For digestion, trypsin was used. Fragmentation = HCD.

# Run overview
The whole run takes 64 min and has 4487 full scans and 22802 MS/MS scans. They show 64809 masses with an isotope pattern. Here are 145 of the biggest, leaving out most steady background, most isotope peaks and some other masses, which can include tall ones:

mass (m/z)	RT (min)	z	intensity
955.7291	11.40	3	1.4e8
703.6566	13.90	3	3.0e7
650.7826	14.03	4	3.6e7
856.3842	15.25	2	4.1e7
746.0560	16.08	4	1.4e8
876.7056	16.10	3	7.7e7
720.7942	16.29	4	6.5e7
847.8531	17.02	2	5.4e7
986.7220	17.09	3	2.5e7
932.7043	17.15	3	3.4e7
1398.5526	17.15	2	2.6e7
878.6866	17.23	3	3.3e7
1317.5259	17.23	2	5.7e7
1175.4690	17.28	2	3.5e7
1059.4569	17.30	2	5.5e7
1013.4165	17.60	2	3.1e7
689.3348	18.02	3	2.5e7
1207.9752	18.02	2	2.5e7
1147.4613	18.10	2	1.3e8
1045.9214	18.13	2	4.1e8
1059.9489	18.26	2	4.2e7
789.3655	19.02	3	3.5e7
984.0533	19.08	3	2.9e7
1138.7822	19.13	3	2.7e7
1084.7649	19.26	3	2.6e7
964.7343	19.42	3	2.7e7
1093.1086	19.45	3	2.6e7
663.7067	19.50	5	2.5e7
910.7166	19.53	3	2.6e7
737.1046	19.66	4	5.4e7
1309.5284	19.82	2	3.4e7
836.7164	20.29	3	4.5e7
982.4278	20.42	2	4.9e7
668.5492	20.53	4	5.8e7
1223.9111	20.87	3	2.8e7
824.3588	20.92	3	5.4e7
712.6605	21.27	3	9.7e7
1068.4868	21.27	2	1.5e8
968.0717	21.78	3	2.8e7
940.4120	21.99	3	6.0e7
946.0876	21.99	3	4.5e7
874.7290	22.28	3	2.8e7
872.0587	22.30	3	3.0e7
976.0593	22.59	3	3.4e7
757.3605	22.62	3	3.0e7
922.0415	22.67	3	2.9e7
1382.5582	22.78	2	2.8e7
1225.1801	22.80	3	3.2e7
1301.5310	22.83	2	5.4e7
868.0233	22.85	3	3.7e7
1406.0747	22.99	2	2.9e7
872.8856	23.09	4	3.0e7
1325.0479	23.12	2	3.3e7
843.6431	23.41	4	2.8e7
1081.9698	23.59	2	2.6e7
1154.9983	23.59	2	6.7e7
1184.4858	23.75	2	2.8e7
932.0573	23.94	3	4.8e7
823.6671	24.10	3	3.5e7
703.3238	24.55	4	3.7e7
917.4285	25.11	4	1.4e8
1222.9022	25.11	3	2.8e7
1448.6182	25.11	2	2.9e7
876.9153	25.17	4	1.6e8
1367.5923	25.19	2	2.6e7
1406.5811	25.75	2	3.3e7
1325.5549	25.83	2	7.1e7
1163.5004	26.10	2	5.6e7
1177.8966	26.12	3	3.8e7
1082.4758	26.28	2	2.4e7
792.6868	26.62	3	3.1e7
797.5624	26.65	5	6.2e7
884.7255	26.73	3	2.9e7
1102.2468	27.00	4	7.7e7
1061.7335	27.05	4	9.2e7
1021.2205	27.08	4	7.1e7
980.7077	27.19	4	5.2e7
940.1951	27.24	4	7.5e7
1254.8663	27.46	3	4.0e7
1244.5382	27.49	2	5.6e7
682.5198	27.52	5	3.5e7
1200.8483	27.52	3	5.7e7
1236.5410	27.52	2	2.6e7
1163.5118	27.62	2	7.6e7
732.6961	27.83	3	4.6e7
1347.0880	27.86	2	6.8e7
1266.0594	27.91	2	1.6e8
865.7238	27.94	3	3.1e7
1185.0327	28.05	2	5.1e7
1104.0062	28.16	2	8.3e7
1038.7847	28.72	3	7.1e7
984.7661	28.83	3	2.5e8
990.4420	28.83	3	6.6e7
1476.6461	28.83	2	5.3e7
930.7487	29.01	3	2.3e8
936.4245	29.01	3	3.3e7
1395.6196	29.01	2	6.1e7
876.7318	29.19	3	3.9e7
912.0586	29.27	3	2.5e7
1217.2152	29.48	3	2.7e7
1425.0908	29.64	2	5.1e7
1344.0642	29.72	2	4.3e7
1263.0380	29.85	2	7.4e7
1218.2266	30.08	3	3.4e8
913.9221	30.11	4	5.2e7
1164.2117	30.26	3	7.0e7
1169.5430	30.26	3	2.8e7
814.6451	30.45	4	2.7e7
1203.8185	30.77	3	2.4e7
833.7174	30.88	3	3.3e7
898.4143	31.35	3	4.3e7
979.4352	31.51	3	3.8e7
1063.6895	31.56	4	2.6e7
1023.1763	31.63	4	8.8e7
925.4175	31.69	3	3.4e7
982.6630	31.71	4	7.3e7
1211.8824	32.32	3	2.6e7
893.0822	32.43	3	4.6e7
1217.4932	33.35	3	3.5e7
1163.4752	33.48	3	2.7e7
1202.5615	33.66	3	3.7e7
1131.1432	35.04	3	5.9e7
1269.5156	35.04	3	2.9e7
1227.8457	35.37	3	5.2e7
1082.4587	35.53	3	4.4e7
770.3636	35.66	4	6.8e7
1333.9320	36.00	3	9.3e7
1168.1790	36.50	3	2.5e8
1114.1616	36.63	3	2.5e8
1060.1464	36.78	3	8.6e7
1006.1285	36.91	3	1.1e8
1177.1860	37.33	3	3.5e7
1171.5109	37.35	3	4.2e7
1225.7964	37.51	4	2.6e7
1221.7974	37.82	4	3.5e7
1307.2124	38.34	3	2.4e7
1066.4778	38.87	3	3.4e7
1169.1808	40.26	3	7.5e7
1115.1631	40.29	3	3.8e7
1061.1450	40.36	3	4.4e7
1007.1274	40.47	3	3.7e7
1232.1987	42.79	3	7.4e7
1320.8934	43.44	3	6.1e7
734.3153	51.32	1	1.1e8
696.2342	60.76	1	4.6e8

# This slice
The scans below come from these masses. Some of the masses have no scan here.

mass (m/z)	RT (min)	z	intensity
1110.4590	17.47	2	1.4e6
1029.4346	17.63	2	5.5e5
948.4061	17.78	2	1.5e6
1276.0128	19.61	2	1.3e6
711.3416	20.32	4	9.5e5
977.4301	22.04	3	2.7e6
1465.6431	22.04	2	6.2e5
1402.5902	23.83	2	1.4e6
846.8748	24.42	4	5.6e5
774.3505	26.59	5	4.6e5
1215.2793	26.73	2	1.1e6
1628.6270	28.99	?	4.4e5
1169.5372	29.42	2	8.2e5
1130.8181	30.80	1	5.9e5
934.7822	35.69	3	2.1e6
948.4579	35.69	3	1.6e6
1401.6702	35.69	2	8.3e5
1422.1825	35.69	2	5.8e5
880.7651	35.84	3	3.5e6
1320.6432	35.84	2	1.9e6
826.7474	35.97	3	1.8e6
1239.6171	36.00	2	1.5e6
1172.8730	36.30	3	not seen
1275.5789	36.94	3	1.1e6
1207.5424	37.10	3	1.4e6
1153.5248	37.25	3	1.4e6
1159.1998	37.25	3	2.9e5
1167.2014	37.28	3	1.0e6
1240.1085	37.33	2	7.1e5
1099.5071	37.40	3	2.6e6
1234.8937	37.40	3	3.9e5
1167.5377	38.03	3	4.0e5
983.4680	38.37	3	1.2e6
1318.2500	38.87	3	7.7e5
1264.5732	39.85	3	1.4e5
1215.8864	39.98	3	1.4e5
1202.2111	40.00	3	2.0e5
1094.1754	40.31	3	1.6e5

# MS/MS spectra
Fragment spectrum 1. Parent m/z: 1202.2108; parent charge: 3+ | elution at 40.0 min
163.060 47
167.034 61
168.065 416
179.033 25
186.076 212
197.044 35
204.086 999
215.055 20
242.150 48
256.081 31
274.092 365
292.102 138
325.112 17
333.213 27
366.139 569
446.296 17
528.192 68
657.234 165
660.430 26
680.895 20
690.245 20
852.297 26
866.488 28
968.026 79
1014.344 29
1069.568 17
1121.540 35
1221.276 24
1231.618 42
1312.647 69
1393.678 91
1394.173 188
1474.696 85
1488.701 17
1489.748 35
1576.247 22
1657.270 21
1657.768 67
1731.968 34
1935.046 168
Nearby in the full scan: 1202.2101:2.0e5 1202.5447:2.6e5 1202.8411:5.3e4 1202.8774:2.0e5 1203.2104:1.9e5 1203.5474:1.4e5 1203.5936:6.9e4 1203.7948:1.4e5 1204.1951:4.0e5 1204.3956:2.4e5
Fragment assignments: 204.086 HexNAc, 366.139 HexHexNAc, 168.065 HexNAc-2H2O, 274.092 NeuAc-H2O, 186.076 HexNAc-H2O, 1935.046 Y1, 657.234 HexHexNAcNeuAc, 292.102 NeuAc, 968.026 Y1 2+, 1312.647 Y5 2+, 528.192 Hex2HexNAc, 242.150 b2, 1231.618 Y4 2+, 1731.968 Y0, 866.488 Y0 2+, 333.213 y3, 660.430 y6, 446.296 y4, 1069.568 Y2 2+
Possible sequences: {"LQLSNGN(HexNAc3Hex6NeuAc1)MTLTLLSVK": "90%"}

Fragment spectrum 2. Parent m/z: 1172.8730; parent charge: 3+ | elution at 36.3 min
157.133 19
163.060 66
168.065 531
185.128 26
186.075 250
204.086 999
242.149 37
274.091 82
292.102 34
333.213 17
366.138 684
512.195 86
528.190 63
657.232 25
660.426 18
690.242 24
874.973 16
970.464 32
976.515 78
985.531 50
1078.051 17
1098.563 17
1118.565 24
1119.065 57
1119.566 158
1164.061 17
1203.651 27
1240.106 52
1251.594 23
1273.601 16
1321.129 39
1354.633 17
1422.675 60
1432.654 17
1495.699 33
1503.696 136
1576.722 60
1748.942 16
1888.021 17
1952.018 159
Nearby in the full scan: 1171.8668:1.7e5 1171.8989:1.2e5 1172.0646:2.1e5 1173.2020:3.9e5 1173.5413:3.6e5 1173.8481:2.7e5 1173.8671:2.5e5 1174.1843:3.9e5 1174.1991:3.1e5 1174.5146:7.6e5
Fragment assignments: no assignments
Possible sequences: no reliable match

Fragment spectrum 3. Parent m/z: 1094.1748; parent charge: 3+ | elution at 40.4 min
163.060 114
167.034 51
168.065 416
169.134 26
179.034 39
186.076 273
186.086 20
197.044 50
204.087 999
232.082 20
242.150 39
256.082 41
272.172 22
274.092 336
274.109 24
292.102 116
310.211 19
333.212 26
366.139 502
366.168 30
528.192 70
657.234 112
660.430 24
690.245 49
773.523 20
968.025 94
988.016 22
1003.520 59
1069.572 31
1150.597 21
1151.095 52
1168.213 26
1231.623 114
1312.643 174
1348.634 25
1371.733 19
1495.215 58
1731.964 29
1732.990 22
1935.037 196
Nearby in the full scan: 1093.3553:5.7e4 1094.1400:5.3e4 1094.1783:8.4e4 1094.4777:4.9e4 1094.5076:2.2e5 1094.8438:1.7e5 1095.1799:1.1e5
Fragment assignments: 204.087 HexNAc, 366.139 HexHexNAc, 168.065 HexNAc-2H2O, 274.092 NeuAc-H2O, 186.076 HexNAc-H2O, 1935.037 Y1, 1312.643 Y5 2+, 292.102 NeuAc, 1231.623 Y4 2+, 657.234 HexHexNAcNeuAc, 968.025 Y1 2+, 528.192 Hex2HexNAc, 1151.095 Y3 2+ isotope, 242.150 b2, 1069.572 Y2 2+, 1731.964 Y0, 333.212 y3, 660.430 y6, 1150.597 Y3 2+, 773.523 y7
Possible sequences: {"LQLSNGN(HexNAc3Hex4NeuAc1)MTLTLLSVK": "90%"}

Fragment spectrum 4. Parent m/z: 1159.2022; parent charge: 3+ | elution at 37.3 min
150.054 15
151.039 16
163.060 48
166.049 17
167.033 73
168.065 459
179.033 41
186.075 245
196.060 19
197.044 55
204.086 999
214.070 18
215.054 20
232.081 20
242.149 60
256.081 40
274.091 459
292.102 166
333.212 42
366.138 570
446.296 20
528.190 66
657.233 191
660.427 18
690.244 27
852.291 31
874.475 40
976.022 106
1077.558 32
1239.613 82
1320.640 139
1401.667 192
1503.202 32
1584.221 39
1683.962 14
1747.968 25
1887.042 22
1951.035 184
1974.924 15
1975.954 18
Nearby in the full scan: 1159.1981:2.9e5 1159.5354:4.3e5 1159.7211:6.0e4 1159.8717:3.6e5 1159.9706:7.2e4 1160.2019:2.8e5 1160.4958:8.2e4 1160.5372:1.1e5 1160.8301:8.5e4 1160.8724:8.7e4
Fragment assignments: 204.086 HexNAc, 366.138 HexHexNAc, 168.065 HexNAc-2H2O, 186.075 HexNAc-H2O, 1951.035 Y1, 1320.640 Y5 2+, 976.022 Y1 2+, 1239.613 Y4 2+, 528.190 Hex2HexNAc, 242.149 b2, 333.212 y3, 874.475 Y0 2+, 1077.558 Y2 2+, 1747.968 Y0, 446.296 y4, 660.427 y6
Possible sequences: {"LQLSNGNM(ox)TLTLLSVK with an N-glycan of about 1728 Da, composition not settled": "90%"}

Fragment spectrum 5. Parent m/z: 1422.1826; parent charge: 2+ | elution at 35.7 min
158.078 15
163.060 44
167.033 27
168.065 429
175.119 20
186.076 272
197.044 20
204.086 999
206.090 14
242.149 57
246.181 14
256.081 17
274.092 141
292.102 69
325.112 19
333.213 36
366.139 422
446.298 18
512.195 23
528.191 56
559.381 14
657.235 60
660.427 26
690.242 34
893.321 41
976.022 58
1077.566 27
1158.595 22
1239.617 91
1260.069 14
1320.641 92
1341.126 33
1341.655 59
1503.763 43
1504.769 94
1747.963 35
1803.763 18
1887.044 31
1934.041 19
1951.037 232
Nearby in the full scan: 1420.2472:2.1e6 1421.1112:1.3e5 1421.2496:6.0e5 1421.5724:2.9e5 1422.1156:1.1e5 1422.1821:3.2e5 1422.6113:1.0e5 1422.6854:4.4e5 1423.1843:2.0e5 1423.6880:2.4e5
Fragment assignments: 204.086 HexNAc, 168.065 HexNAc-2H2O, 366.139 HexHexNAc, 186.076 HexNAc-H2O, 1951.037 Y1, 1320.641 Y5 2+, 1239.617 Y4 2+, 976.022 Y1 2+, 242.149 b2, 528.191 Hex2HexNAc, 333.213 y3, 1747.963 Y0, 1077.566 Y2 2+, 660.427 y6, 1158.595 Y3 2+, 446.298 y4, 246.181 y2, 559.381 y5
Possible sequences: {"LQLSNGNM(ox)TLTLLSVK plus an N-glycan near 1095 Da; its composition is open": "90%"}

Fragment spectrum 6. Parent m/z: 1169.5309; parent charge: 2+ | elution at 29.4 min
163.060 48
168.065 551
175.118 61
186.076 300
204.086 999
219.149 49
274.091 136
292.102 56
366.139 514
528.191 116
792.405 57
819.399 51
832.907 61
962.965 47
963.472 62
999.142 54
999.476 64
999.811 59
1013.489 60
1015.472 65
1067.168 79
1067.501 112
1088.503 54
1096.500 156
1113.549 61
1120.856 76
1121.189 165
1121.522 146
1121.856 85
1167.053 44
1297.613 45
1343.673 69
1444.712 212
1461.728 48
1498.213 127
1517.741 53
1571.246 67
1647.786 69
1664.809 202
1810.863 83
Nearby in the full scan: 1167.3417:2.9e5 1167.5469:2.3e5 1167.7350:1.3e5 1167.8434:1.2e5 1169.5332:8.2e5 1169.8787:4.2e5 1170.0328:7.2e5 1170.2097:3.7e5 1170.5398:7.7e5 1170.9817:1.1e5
Fragment assignments: no assignments
Possible sequences: no peptide assigned

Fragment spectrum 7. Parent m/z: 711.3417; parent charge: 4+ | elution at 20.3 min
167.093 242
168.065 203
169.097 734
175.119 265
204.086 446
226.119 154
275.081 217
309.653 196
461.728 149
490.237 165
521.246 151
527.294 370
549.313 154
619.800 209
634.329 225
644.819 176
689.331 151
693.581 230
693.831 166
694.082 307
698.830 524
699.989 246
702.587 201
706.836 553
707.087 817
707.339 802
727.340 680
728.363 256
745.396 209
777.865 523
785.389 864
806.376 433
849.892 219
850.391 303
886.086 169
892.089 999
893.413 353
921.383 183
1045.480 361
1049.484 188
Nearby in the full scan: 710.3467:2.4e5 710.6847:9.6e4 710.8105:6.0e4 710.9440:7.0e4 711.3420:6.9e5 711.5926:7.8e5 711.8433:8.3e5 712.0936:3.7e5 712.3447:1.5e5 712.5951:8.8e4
Fragment assignments: 892.089 y29 3+, 785.389 y9, 707.087 precursor-NH3 4+, 707.339 precursor-NH3 4+ isotope, 169.097 b2, 727.340 y16 2+, 706.836 precursor-H2O 4+, 698.830 y15 2+, 777.865 y17 2+, 806.376 y18 2+, 527.294 y5, 893.413 y20 2+, 694.082 y30 4+ 2nd isotope, 850.391 y19 2+ isotope, 175.119 y1, 728.363 y8, 699.989 y24 3+, 693.581 y30 4+, 849.892 y19 2+, 745.396 b7, 619.800 y13 2+, 1049.484 y24 2+, 644.819 b14 2+, 693.831 y30 4+ isotope, 490.237 y10 2+, 226.119 int PQ
Possible sequences: {"APPQTHLPSGASSGTGSASATH(cam)GGGSPPGTR": "35%", "none of these": "65%"}

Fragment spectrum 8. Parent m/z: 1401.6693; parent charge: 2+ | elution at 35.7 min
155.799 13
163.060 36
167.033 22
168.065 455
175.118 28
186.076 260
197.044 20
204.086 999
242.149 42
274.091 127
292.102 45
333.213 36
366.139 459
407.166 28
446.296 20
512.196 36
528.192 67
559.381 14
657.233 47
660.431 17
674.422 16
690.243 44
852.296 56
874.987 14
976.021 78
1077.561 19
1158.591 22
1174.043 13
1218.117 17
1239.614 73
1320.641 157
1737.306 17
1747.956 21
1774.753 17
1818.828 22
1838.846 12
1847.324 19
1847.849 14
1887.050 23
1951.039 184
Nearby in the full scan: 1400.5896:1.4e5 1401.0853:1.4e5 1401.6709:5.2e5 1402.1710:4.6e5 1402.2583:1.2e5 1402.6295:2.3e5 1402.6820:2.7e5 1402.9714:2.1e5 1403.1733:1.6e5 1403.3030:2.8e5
Fragment assignments: 204.086 HexNAc, 366.139 HexHexNAc, 168.065 HexNAc-2H2O, 186.076 HexNAc-H2O, 1951.039 Y1, 1320.641 Y5 2+, 976.021 Y1 2+, 1239.614 Y4 2+, 528.192 Hex2HexNAc, 242.149 b2, 333.213 y3, 1158.591 Y3 2+, 1747.956 Y0, 446.296 y4, 1077.561 Y2 2+, 660.431 y6, 559.381 y5
Possible sequences: {"LQLSNGNM(ox)TLTLLSVK with an N-glycan of about 1054 Da, composition not settled": "90%"}

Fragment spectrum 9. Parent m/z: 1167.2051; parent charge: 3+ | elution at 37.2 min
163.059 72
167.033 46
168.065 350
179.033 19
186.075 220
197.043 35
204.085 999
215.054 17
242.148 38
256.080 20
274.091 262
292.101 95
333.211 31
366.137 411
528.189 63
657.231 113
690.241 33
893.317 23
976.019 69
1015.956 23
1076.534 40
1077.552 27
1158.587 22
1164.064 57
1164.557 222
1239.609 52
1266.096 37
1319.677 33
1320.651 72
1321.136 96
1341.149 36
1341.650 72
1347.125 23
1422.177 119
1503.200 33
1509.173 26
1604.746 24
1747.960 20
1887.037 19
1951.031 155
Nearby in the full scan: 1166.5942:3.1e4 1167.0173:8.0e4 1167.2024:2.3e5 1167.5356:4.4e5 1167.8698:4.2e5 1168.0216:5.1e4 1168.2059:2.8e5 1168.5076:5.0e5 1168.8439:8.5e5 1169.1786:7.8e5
Fragment assignments: no assignments
Possible sequences: none found

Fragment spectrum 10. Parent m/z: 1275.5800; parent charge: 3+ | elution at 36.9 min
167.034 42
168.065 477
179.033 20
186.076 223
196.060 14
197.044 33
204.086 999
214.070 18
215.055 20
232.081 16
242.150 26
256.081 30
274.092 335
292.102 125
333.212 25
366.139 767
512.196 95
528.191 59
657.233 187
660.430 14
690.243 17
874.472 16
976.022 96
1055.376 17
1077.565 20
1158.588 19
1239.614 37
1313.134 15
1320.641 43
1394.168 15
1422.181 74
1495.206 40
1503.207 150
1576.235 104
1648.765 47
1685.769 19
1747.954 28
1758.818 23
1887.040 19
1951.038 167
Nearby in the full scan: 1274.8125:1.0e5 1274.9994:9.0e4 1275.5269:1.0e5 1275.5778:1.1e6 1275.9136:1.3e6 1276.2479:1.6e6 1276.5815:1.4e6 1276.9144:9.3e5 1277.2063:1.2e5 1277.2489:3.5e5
Fragment assignments: 204.086 HexNAc, 366.139 HexHexNAc, 168.065 HexNAc-2H2O, 186.076 HexNAc-H2O, 1951.038 Y1, 976.022 Y1 2+, 512.196 HexHexNAcFuc, 528.191 Hex2HexNAc, 1320.641 Y5 2+, 1239.614 Y4 2+, 1747.954 Y0, 242.150 b2, 333.212 y3, 1077.565 Y2 2+, 1158.588 Y3 2+, 874.472 Y0 2+, 660.430 y6
Possible sequences: {"LQLSNGNM(ox)TLTLLSVK with an N-glycan of about 2077 Da, composition not settled": "90%"}

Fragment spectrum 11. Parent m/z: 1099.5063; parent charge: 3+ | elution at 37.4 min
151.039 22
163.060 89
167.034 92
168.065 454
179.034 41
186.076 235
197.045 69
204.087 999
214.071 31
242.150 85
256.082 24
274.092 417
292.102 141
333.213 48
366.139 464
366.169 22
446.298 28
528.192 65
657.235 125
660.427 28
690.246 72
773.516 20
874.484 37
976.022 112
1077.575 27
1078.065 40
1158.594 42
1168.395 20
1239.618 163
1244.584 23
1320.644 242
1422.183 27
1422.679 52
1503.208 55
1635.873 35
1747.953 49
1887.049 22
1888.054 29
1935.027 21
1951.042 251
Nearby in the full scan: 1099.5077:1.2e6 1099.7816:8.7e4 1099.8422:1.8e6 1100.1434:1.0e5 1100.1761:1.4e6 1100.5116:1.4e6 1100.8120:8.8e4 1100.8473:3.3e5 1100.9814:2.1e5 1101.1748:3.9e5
Fragment assignments: 204.087 HexNAc, 366.139 HexHexNAc, 168.065 HexNAc-2H2O, 274.092 NeuAc-H2O, 1951.042 Y1, 1320.644 Y5 2+, 186.076 HexNAc-H2O, 1239.618 Y4 2+, 292.102 NeuAc, 657.235 HexHexNAcNeuAc, 976.022 Y1 2+, 242.150 b2, 528.192 Hex2HexNAc, 1747.953 Y0, 333.213 y3, 1158.594 Y3 2+, 874.484 Y0 2+, 446.298 y4, 660.427 y6, 773.516 y7
Possible sequences: {"LQLSNGN(HexNAc3Hex4NeuAc1)M(ox)TLTLLSVK": "90%"}

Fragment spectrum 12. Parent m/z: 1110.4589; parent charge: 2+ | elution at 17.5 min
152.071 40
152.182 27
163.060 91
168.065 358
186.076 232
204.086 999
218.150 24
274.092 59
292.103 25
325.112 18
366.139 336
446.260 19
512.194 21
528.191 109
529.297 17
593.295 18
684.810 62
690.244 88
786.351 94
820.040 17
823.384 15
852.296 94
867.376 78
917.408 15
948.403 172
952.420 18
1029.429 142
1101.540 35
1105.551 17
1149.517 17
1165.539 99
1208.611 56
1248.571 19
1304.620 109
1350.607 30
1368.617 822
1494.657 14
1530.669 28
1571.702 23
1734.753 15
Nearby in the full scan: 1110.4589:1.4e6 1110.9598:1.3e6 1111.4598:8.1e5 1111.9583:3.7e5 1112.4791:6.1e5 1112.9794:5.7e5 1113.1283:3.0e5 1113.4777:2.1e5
Fragment assignments: 204.086 HexNAc, 1368.617 Y1, 168.065 HexNAc-2H2O, 366.139 HexHexNAc, 186.076 HexNAc-H2O, 948.403 b8, 1029.429 Y5 2+, 528.191 Hex2HexNAc, 1165.539 Y0, 786.351 Y2 2+, 867.376 Y3 2+, 684.810 Y1 2+, 218.150 y2, 1571.702 Y2, 446.260 y4, 952.420 y8, 593.295 y5, 529.297 y5-CH4SO, 823.384 y7
Possible sequences: {"VNETEM(ox)DIAK, glycosylated (about 1054 Da of glycan, composition uncertain)": "90%"}

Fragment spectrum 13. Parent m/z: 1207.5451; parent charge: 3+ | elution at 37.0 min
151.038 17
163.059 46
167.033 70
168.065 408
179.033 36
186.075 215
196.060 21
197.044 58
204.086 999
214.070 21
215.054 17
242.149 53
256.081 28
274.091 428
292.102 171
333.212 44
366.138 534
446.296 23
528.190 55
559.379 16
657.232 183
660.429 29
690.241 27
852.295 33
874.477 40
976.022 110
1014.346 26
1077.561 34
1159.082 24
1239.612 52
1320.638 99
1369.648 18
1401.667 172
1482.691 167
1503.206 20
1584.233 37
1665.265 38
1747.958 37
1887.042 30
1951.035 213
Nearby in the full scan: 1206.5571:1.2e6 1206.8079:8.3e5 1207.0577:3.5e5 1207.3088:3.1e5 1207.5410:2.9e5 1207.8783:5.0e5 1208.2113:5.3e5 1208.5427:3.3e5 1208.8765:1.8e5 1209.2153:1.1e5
Fragment assignments: 204.086 HexNAc, 366.138 HexHexNAc, 274.091 NeuAc-H2O, 168.065 HexNAc-2H2O, 186.075 HexNAc-H2O, 1951.035 Y1, 657.232 HexHexNAcNeuAc, 292.102 NeuAc, 976.022 Y1 2+, 1320.638 Y5 2+, 528.190 Hex2HexNAc, 242.149 b2, 1239.612 Y4 2+, 333.212 y3, 874.477 Y0 2+, 1747.958 Y0, 1077.561 Y2 2+, 660.429 y6, 446.296 y4, 559.379 y5
Possible sequences: {"LQLSNGN(HexNAc3Hex6NeuAc1)M(ox)TLTLLSVK": "90%"}

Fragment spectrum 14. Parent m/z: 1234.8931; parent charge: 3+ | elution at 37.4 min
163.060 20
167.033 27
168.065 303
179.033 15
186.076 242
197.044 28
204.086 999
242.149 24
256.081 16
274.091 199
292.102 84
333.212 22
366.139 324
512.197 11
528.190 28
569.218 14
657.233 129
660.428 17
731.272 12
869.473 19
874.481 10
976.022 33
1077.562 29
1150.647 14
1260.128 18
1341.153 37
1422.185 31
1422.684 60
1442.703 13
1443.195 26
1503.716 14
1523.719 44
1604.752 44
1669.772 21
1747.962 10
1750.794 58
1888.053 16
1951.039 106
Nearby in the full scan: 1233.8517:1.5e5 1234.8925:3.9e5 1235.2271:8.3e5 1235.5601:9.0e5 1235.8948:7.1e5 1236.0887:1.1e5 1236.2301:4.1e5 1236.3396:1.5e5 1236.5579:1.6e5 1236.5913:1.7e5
Fragment assignments: 204.086 HexNAc, 366.139 HexHexNAc, 168.065 HexNAc-2H2O, 186.076 HexNAc-H2O, 274.091 NeuAc-H2O, 657.233 HexHexNAcNeuAc, 1951.039 Y1, 292.102 NeuAc, 976.022 Y1 2+, 1077.562 Y2 2+, 528.190 Hex2HexNAc, 242.149 b2, 333.212 y3, 660.428 y6, 1747.962 Y0, 874.481 Y0 2+
Possible sequences: {"LQLSNGNM(ox)TLTLLSVK carrying about 1955 Da of N-glycan of unsettled composition": "90%"}

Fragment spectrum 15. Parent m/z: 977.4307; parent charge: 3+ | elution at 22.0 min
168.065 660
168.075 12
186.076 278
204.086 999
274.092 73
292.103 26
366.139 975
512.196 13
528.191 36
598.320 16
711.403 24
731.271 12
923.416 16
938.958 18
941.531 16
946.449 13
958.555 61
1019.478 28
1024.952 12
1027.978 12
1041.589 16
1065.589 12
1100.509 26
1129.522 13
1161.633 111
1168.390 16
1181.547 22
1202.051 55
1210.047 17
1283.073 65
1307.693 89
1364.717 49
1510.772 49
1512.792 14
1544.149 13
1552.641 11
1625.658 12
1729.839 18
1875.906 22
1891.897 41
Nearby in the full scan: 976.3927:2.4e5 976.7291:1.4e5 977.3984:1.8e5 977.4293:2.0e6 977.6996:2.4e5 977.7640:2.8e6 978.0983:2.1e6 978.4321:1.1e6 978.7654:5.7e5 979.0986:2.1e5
Fragment assignments: 204.086 HexNAc, 366.139 HexHexNAc, 168.065 HexNAc-2H2O, 186.076 HexNAc-H2O, 1161.633 Y1, 1307.693 Y1+Fuc, 958.555 Y0, 1510.772 Y2+Fuc, 1364.717 Y2, 528.191 Hex2HexNAc, 711.403 b7, 598.320 b6, 512.196 HexHexNAcFuc
Possible sequences: {"TPLTANITK, glycosylated (about 1972 Da of glycan, composition uncertain)": "90%"}

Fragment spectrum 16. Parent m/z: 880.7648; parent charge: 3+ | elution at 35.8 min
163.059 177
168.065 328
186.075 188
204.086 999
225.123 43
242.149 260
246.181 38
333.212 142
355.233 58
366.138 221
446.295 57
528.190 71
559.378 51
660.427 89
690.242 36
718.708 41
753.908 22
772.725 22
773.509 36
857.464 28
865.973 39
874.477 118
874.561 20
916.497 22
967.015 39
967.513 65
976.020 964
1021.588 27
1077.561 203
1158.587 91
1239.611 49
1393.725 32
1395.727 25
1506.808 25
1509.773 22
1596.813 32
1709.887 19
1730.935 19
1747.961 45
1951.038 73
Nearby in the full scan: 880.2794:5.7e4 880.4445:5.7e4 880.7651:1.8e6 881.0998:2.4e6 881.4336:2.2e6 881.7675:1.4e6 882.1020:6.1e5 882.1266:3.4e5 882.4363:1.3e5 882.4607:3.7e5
Fragment assignments: 204.086 HexNAc, 976.020 Y1 2+, 168.065 HexNAc-2H2O, 242.149 b2, 366.138 HexHexNAc, 1077.561 Y2 2+, 186.075 HexNAc-H2O, 333.212 y3, 874.477 Y0 2+, 1158.587 Y3 2+, 660.427 y6, 1951.038 Y1, 528.190 Hex2HexNAc, 355.233 b3, 446.295 y4, 559.378 y5, 1239.611 Y4 2+, 1747.961 Y0, 225.123 b2-NH3, 718.708 Y2 3+, 246.181 y2, 773.509 y7, 1393.725 y13, 1021.588 y9, 1506.808 y14, 753.908 y14 2+, 772.725 Y3 3+, 874.561 y8
Possible sequences: {"LQLSNGN(HexNAc2Hex3)M(ox)TLTLLSVK": "90%"}

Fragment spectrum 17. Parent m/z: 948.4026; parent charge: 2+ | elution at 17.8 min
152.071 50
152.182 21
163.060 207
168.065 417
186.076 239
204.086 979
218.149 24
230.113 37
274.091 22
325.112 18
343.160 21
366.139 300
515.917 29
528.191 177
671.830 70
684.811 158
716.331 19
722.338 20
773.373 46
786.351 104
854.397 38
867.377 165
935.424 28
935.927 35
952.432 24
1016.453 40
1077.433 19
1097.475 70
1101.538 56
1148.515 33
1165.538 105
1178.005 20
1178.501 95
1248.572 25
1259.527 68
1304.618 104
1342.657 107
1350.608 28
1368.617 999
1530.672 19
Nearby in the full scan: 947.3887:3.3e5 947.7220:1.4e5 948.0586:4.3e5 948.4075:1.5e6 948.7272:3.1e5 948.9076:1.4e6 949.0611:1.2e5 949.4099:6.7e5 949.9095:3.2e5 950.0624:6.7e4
Fragment assignments: 1368.617 Y1, 204.086 HexNAc, 168.065 HexNAc-2H2O, 366.139 HexHexNAc, 186.076 HexNAc-H2O, 528.191 Hex2HexNAc, 867.377 Y3 2+, 684.811 Y1 2+, 1165.538 Y0, 786.351 Y2 2+, 218.149 y2, 952.432 y8, 343.160 b3, 722.338 y6
Possible sequences: {"VN(HexNAc2Hex2)ETEM(ox)DIAK": "90%"}

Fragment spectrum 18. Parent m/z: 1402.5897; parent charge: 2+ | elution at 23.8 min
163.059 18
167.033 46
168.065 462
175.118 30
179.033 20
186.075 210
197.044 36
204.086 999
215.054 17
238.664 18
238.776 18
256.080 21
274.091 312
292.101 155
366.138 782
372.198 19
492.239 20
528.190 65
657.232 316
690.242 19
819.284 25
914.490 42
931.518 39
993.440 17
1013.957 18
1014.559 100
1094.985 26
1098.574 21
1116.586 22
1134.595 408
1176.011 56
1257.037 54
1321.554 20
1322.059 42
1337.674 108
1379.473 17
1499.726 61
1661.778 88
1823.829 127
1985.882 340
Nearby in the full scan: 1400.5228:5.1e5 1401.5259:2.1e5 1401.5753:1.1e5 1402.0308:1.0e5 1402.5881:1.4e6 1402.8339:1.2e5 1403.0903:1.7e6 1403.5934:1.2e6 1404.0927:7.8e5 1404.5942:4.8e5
Fragment assignments: no assignments
Possible sequences: unassigned

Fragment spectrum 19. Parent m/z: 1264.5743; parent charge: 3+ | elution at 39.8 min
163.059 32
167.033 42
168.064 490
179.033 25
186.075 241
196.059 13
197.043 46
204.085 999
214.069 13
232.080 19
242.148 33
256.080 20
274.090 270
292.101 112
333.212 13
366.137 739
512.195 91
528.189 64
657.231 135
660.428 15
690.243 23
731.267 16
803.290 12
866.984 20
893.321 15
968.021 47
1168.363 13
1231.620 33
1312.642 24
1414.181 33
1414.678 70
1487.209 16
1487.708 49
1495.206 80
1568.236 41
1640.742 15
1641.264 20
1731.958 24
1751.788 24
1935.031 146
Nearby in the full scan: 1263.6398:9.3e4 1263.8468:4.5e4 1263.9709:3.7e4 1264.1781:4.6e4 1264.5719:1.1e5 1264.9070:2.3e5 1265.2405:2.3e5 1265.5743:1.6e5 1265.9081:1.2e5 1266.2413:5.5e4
Fragment assignments: 204.085 HexNAc, 366.137 HexHexNAc, 168.064 HexNAc-2H2O, 274.090 NeuAc-H2O, 186.075 HexNAc-H2O, 1935.031 Y1, 657.231 HexHexNAcNeuAc, 292.101 NeuAc, 512.195 HexHexNAcFuc, 528.189 Hex2HexNAc, 968.021 Y1 2+, 242.148 b2, 1231.620 Y4 2+, 1731.958 Y0, 1312.642 Y5 2+, 660.428 y6, 333.212 y3
Possible sequences: {"LQLSNGN(HexNAc4Hex5Fuc1NeuAc1)MTLTLLSVK": "90%"}

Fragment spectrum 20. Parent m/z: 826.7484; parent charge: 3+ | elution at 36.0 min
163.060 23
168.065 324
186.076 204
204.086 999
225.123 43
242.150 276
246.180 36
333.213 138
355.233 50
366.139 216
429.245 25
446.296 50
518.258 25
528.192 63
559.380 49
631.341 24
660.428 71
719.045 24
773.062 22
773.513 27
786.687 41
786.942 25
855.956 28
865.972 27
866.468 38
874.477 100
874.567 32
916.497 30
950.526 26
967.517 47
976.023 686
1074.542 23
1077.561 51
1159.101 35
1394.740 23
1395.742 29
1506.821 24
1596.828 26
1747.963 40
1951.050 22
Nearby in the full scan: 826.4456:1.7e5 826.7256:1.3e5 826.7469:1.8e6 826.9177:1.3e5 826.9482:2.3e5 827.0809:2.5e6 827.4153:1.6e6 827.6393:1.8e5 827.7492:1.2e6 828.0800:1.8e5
Fragment assignments: 204.086 HexNAc, 976.023 Y1 2+, 168.065 HexNAc-2H2O, 242.150 b2, 366.139 HexHexNAc, 186.076 HexNAc-H2O, 333.213 y3, 874.477 Y0 2+, 660.428 y6, 528.192 Hex2HexNAc, 1077.561 Y2 2+, 446.296 y4, 355.233 b3, 559.380 y5, 225.123 b2-NH3, 1747.963 Y0, 246.180 y2, 874.567 y8, 773.513 y7, 1506.821 y14, 1951.050 Y1
Possible sequences: {"LQLSNGN(HexNAc2Hex2)M(ox)TLTLLSVK": "90%"}

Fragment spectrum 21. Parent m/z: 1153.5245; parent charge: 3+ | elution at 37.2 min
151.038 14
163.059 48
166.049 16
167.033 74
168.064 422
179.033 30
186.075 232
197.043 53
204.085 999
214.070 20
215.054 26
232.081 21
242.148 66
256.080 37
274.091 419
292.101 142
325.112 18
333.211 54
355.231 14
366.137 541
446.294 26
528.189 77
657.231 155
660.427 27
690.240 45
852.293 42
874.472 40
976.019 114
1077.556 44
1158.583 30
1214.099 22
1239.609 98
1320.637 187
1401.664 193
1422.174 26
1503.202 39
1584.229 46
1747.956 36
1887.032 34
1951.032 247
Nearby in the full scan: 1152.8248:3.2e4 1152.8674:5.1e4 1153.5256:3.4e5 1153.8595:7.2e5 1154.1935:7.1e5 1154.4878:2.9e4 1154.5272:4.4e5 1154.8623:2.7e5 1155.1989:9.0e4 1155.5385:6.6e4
Fragment assignments: 204.085 HexNAc, 366.137 HexHexNAc, 168.064 HexNAc-2H2O, 274.091 NeuAc-H2O, 1951.032 Y1, 186.075 HexNAc-H2O, 1320.637 Y5 2+, 657.231 HexHexNAcNeuAc, 292.101 NeuAc, 976.019 Y1 2+, 1239.609 Y4 2+, 528.189 Hex2HexNAc, 242.148 b2, 333.211 y3, 1077.556 Y2 2+, 874.472 Y0 2+, 1747.956 Y0, 1158.583 Y3 2+, 660.427 y6, 446.294 y4, 355.231 b3
Possible sequences: {"LQLSNGN(HexNAc3Hex5NeuAc1)M(ox)TLTLLSVK": "90%"}

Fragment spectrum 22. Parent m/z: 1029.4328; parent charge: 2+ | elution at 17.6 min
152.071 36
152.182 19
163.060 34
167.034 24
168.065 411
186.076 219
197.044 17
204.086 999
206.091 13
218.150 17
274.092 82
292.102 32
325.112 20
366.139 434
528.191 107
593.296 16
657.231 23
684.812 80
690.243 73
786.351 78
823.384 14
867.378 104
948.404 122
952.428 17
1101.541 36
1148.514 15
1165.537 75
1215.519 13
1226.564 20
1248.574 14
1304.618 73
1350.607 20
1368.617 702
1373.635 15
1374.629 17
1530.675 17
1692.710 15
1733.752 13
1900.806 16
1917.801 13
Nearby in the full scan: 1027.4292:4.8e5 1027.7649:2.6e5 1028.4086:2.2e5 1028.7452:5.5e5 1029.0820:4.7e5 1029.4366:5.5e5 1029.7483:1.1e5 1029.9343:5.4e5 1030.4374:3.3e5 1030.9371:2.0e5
Fragment assignments: 204.086 HexNAc, 1368.617 Y1, 366.139 HexHexNAc, 168.065 HexNAc-2H2O, 186.076 HexNAc-H2O, 948.404 b8, 528.191 Hex2HexNAc, 867.378 Y3 2+, 684.812 Y1 2+, 786.351 Y2 2+, 1165.537 Y0, 952.428 y8, 218.150 y2, 593.296 y5, 823.384 y7, 1733.752 Y3
Possible sequences: {"VNETEM(ox)DIAK plus an N-glycan near 892 Da; its composition is open": "90%"}

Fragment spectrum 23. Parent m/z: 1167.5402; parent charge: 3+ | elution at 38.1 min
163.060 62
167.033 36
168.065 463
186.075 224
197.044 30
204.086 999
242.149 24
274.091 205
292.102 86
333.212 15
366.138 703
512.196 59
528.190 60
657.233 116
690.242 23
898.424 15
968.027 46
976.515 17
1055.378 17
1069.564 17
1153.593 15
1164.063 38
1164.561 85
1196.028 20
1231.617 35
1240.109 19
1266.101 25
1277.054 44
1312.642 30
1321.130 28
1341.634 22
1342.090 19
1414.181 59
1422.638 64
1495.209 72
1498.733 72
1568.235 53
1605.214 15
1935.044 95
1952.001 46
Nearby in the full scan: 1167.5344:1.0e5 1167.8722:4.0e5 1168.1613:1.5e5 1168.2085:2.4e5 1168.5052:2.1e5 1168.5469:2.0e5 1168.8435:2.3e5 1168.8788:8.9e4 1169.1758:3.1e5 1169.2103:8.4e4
Fragment assignments: no assignments
Possible sequences: unknown

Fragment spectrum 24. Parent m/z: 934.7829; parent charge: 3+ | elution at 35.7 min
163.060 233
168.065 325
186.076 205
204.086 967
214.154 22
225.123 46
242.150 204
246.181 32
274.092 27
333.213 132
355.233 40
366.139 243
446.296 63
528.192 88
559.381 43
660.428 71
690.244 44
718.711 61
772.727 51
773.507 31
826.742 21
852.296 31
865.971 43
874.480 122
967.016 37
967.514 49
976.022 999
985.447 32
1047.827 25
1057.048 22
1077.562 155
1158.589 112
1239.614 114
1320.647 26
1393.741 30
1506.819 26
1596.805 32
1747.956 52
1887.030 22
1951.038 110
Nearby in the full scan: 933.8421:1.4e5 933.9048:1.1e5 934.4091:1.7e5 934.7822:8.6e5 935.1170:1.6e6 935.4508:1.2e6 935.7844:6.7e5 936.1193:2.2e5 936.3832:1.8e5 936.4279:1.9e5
Fragment assignments: 976.022 Y1 2+, 204.086 HexNAc, 168.065 HexNAc-2H2O, 366.139 HexHexNAc, 186.076 HexNAc-H2O, 242.150 b2, 1077.562 Y2 2+, 333.213 y3, 874.480 Y0 2+, 1239.614 Y4 2+, 1158.589 Y3 2+, 1951.038 Y1, 528.192 Hex2HexNAc, 660.428 y6, 446.296 y4, 718.711 Y2 3+, 1747.956 Y0, 772.727 Y3 3+, 225.123 b2-NH3, 559.381 y5, 355.233 b3, 246.181 y2, 773.507 y7, 1393.741 y13, 1320.647 Y5 2+, 1506.819 y14, 214.154 a2, 826.742 Y4 3+
Possible sequences: {"LQLSNGN(HexNAc2Hex4)M(ox)TLTLLSVK": "90%"}

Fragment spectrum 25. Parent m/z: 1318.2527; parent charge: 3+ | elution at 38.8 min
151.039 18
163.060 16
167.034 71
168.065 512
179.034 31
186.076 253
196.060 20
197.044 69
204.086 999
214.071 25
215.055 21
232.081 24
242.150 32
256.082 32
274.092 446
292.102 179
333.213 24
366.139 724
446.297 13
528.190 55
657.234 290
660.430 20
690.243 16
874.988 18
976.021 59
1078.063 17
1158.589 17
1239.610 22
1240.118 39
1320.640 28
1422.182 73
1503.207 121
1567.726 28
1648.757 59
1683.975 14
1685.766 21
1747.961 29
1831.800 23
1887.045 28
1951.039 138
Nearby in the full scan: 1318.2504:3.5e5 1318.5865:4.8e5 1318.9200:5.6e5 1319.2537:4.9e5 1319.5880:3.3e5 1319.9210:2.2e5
Fragment assignments: 204.086 HexNAc, 366.139 HexHexNAc, 168.065 HexNAc-2H2O, 274.092 NeuAc-H2O, 657.234 HexHexNAcNeuAc, 186.076 HexNAc-H2O, 292.102 NeuAc, 1951.039 Y1, 976.021 Y1 2+, 528.190 Hex2HexNAc, 1240.118 Y4 2+ isotope, 242.150 b2, 1747.961 Y0, 1320.640 Y5 2+, 333.213 y3, 1239.610 Y4 2+, 660.430 y6, 1158.589 Y3 2+, 446.297 y4
Possible sequences: {"LQLSNGNM(ox)TLTLLSVK plus an N-glycan near 2205 Da; its composition is open": "90%"}

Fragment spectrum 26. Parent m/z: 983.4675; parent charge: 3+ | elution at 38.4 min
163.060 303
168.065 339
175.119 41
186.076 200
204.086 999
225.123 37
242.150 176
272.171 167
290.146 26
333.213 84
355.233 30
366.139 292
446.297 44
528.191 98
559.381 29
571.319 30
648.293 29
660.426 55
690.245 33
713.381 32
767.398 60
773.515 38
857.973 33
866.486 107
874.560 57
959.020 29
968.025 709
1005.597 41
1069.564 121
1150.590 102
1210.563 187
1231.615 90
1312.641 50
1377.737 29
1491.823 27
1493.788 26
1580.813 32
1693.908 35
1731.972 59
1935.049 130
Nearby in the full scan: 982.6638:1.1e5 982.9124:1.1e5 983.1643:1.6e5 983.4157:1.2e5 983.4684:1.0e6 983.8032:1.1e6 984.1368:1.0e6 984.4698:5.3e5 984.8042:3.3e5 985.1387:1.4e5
Fragment assignments: 204.086 HexNAc, 968.025 Y1 2+, 168.065 HexNAc-2H2O, 366.139 HexHexNAc, 186.076 HexNAc-H2O, 242.150 b2, 1935.049 Y1, 1069.564 Y2 2+, 866.486 Y0 2+, 1150.590 Y3 2+, 528.191 Hex2HexNAc, 1231.615 Y4 2+, 333.213 y3, 767.398 Y3 3+, 1731.972 Y0, 874.560 y8, 660.426 y6, 1312.641 Y5 2+, 446.297 y4, 1005.597 y9, 773.515 y7, 225.123 b2-NH3, 713.381 Y2 3+, 355.233 b3, 559.381 y5, 1377.737 y13
Possible sequences: {"LQLSNGN(HexNAc2Hex5)MTLTLLSVK": "90%"}

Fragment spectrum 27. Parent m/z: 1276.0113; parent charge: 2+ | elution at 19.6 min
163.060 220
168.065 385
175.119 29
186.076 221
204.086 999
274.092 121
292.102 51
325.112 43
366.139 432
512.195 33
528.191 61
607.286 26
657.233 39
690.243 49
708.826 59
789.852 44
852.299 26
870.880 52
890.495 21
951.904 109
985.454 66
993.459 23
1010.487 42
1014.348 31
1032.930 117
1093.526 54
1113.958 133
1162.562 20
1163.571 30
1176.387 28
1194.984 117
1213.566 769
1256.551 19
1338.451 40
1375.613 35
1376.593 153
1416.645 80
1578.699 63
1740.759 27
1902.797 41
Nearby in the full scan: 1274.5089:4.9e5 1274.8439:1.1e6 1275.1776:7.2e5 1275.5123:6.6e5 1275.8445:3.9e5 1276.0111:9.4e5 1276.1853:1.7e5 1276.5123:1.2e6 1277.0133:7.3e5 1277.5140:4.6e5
Fragment assignments: no assignments
Possible sequences: unidentified

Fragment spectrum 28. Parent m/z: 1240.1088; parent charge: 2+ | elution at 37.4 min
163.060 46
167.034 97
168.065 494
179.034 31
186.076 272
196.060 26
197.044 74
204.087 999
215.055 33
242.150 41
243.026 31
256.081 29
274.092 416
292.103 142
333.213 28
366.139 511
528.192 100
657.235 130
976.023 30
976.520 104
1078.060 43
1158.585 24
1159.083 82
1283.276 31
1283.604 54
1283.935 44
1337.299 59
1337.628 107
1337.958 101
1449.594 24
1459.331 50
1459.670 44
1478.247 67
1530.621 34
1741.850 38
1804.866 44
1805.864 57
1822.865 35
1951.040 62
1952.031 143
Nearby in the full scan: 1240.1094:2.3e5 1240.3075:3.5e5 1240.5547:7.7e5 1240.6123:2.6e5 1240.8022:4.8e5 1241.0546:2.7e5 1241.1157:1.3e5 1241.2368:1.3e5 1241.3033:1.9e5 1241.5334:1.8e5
Fragment assignments: no assignments
Possible sequences: unidentified

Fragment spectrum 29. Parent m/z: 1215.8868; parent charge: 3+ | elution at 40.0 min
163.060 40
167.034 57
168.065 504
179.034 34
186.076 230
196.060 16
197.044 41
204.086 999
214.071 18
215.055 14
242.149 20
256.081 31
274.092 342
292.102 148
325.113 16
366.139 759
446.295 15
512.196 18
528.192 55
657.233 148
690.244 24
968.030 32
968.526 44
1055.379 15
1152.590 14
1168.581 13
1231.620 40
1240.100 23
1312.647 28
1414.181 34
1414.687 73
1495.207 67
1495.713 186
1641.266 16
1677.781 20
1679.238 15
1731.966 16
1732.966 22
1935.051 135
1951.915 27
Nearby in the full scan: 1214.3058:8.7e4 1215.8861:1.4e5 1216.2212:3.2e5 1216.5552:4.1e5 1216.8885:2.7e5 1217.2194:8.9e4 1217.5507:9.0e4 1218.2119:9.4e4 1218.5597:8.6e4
Fragment assignments: no assignments
Possible sequences: unassigned

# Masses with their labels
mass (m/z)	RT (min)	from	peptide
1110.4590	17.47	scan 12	VNETEM(ox)DIAK carrying about 1054 Da of N-glycan of unsettled composition
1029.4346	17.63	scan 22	VNETEM(ox)DIAK plus an N-glycan near 892 Da; its composition is open
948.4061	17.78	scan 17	VN(HexNAc2Hex2)ETEM(ox)DIAK
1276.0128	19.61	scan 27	unassigned
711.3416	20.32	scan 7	APPQTHLPSGASSGTGSASATH(cam)GGGSPPGTR (only a guess)
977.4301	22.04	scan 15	TPLTANITK plus an N-glycan near 1972 Da; its composition is open
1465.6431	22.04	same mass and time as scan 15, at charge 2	TPLTANITK with an N-glycan of about 1972 Da, composition not settled
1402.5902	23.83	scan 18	unassigned
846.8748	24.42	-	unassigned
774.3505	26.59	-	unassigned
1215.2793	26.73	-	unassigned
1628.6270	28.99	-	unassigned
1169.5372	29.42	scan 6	unassigned
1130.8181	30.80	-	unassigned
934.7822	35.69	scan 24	LQLSNGN(HexNAc2Hex4)M(ox)TLTLLSVK
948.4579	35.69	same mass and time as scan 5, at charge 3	LQLSNGNM(ox)TLTLLSVK plus an N-glycan near 1095 Da; its composition is open
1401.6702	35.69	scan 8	LQLSNGNM(ox)TLTLLSVK plus an N-glycan near 1054 Da; its composition is open
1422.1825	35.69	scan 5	LQLSNGNM(ox)TLTLLSVK with an N-glycan of about 1095 Da, composition not settled
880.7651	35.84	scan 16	LQLSNGN(HexNAc2Hex3)M(ox)TLTLLSVK
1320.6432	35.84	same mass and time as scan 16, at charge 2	LQLSNGN(HexNAc2Hex3)M(ox)TLTLLSVK
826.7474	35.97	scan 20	LQLSNGN(HexNAc2Hex2)M(ox)TLTLLSVK
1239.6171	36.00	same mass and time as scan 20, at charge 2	LQLSNGN(HexNAc2Hex2)M(ox)TLTLLSVK
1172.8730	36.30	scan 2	unassigned
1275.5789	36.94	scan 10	LQLSNGNM(ox)TLTLLSVK with an N-glycan of about 2077 Da, composition not settled
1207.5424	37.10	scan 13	LQLSNGN(HexNAc3Hex6NeuAc1)M(ox)TLTLLSVK
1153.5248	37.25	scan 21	LQLSNGN(HexNAc3Hex5NeuAc1)M(ox)TLTLLSVK
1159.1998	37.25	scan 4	LQLSNGNM(ox)TLTLLSVK with an N-glycan of about 1728 Da, composition not settled
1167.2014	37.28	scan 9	unassigned
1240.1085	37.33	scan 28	unassigned
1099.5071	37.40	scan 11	LQLSNGN(HexNAc3Hex4NeuAc1)M(ox)TLTLLSVK
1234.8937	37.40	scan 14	LQLSNGNM(ox)TLTLLSVK with an N-glycan of about 1955 Da, composition not settled
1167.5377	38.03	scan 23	unassigned
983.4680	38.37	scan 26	LQLSNGN(HexNAc2Hex5)MTLTLLSVK
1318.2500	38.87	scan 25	LQLSNGNM(ox)TLTLLSVK plus an N-glycan near 2205 Da; its composition is open
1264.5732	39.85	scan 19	LQLSNGN(HexNAc4Hex5Fuc1NeuAc1)MTLTLLSVK
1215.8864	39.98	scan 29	unassigned
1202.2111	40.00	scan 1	LQLSNGN(HexNAc3Hex6NeuAc1)MTLTLLSVK
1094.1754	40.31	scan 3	LQLSNGN(HexNAc3Hex4NeuAc1)MTLTLLSVK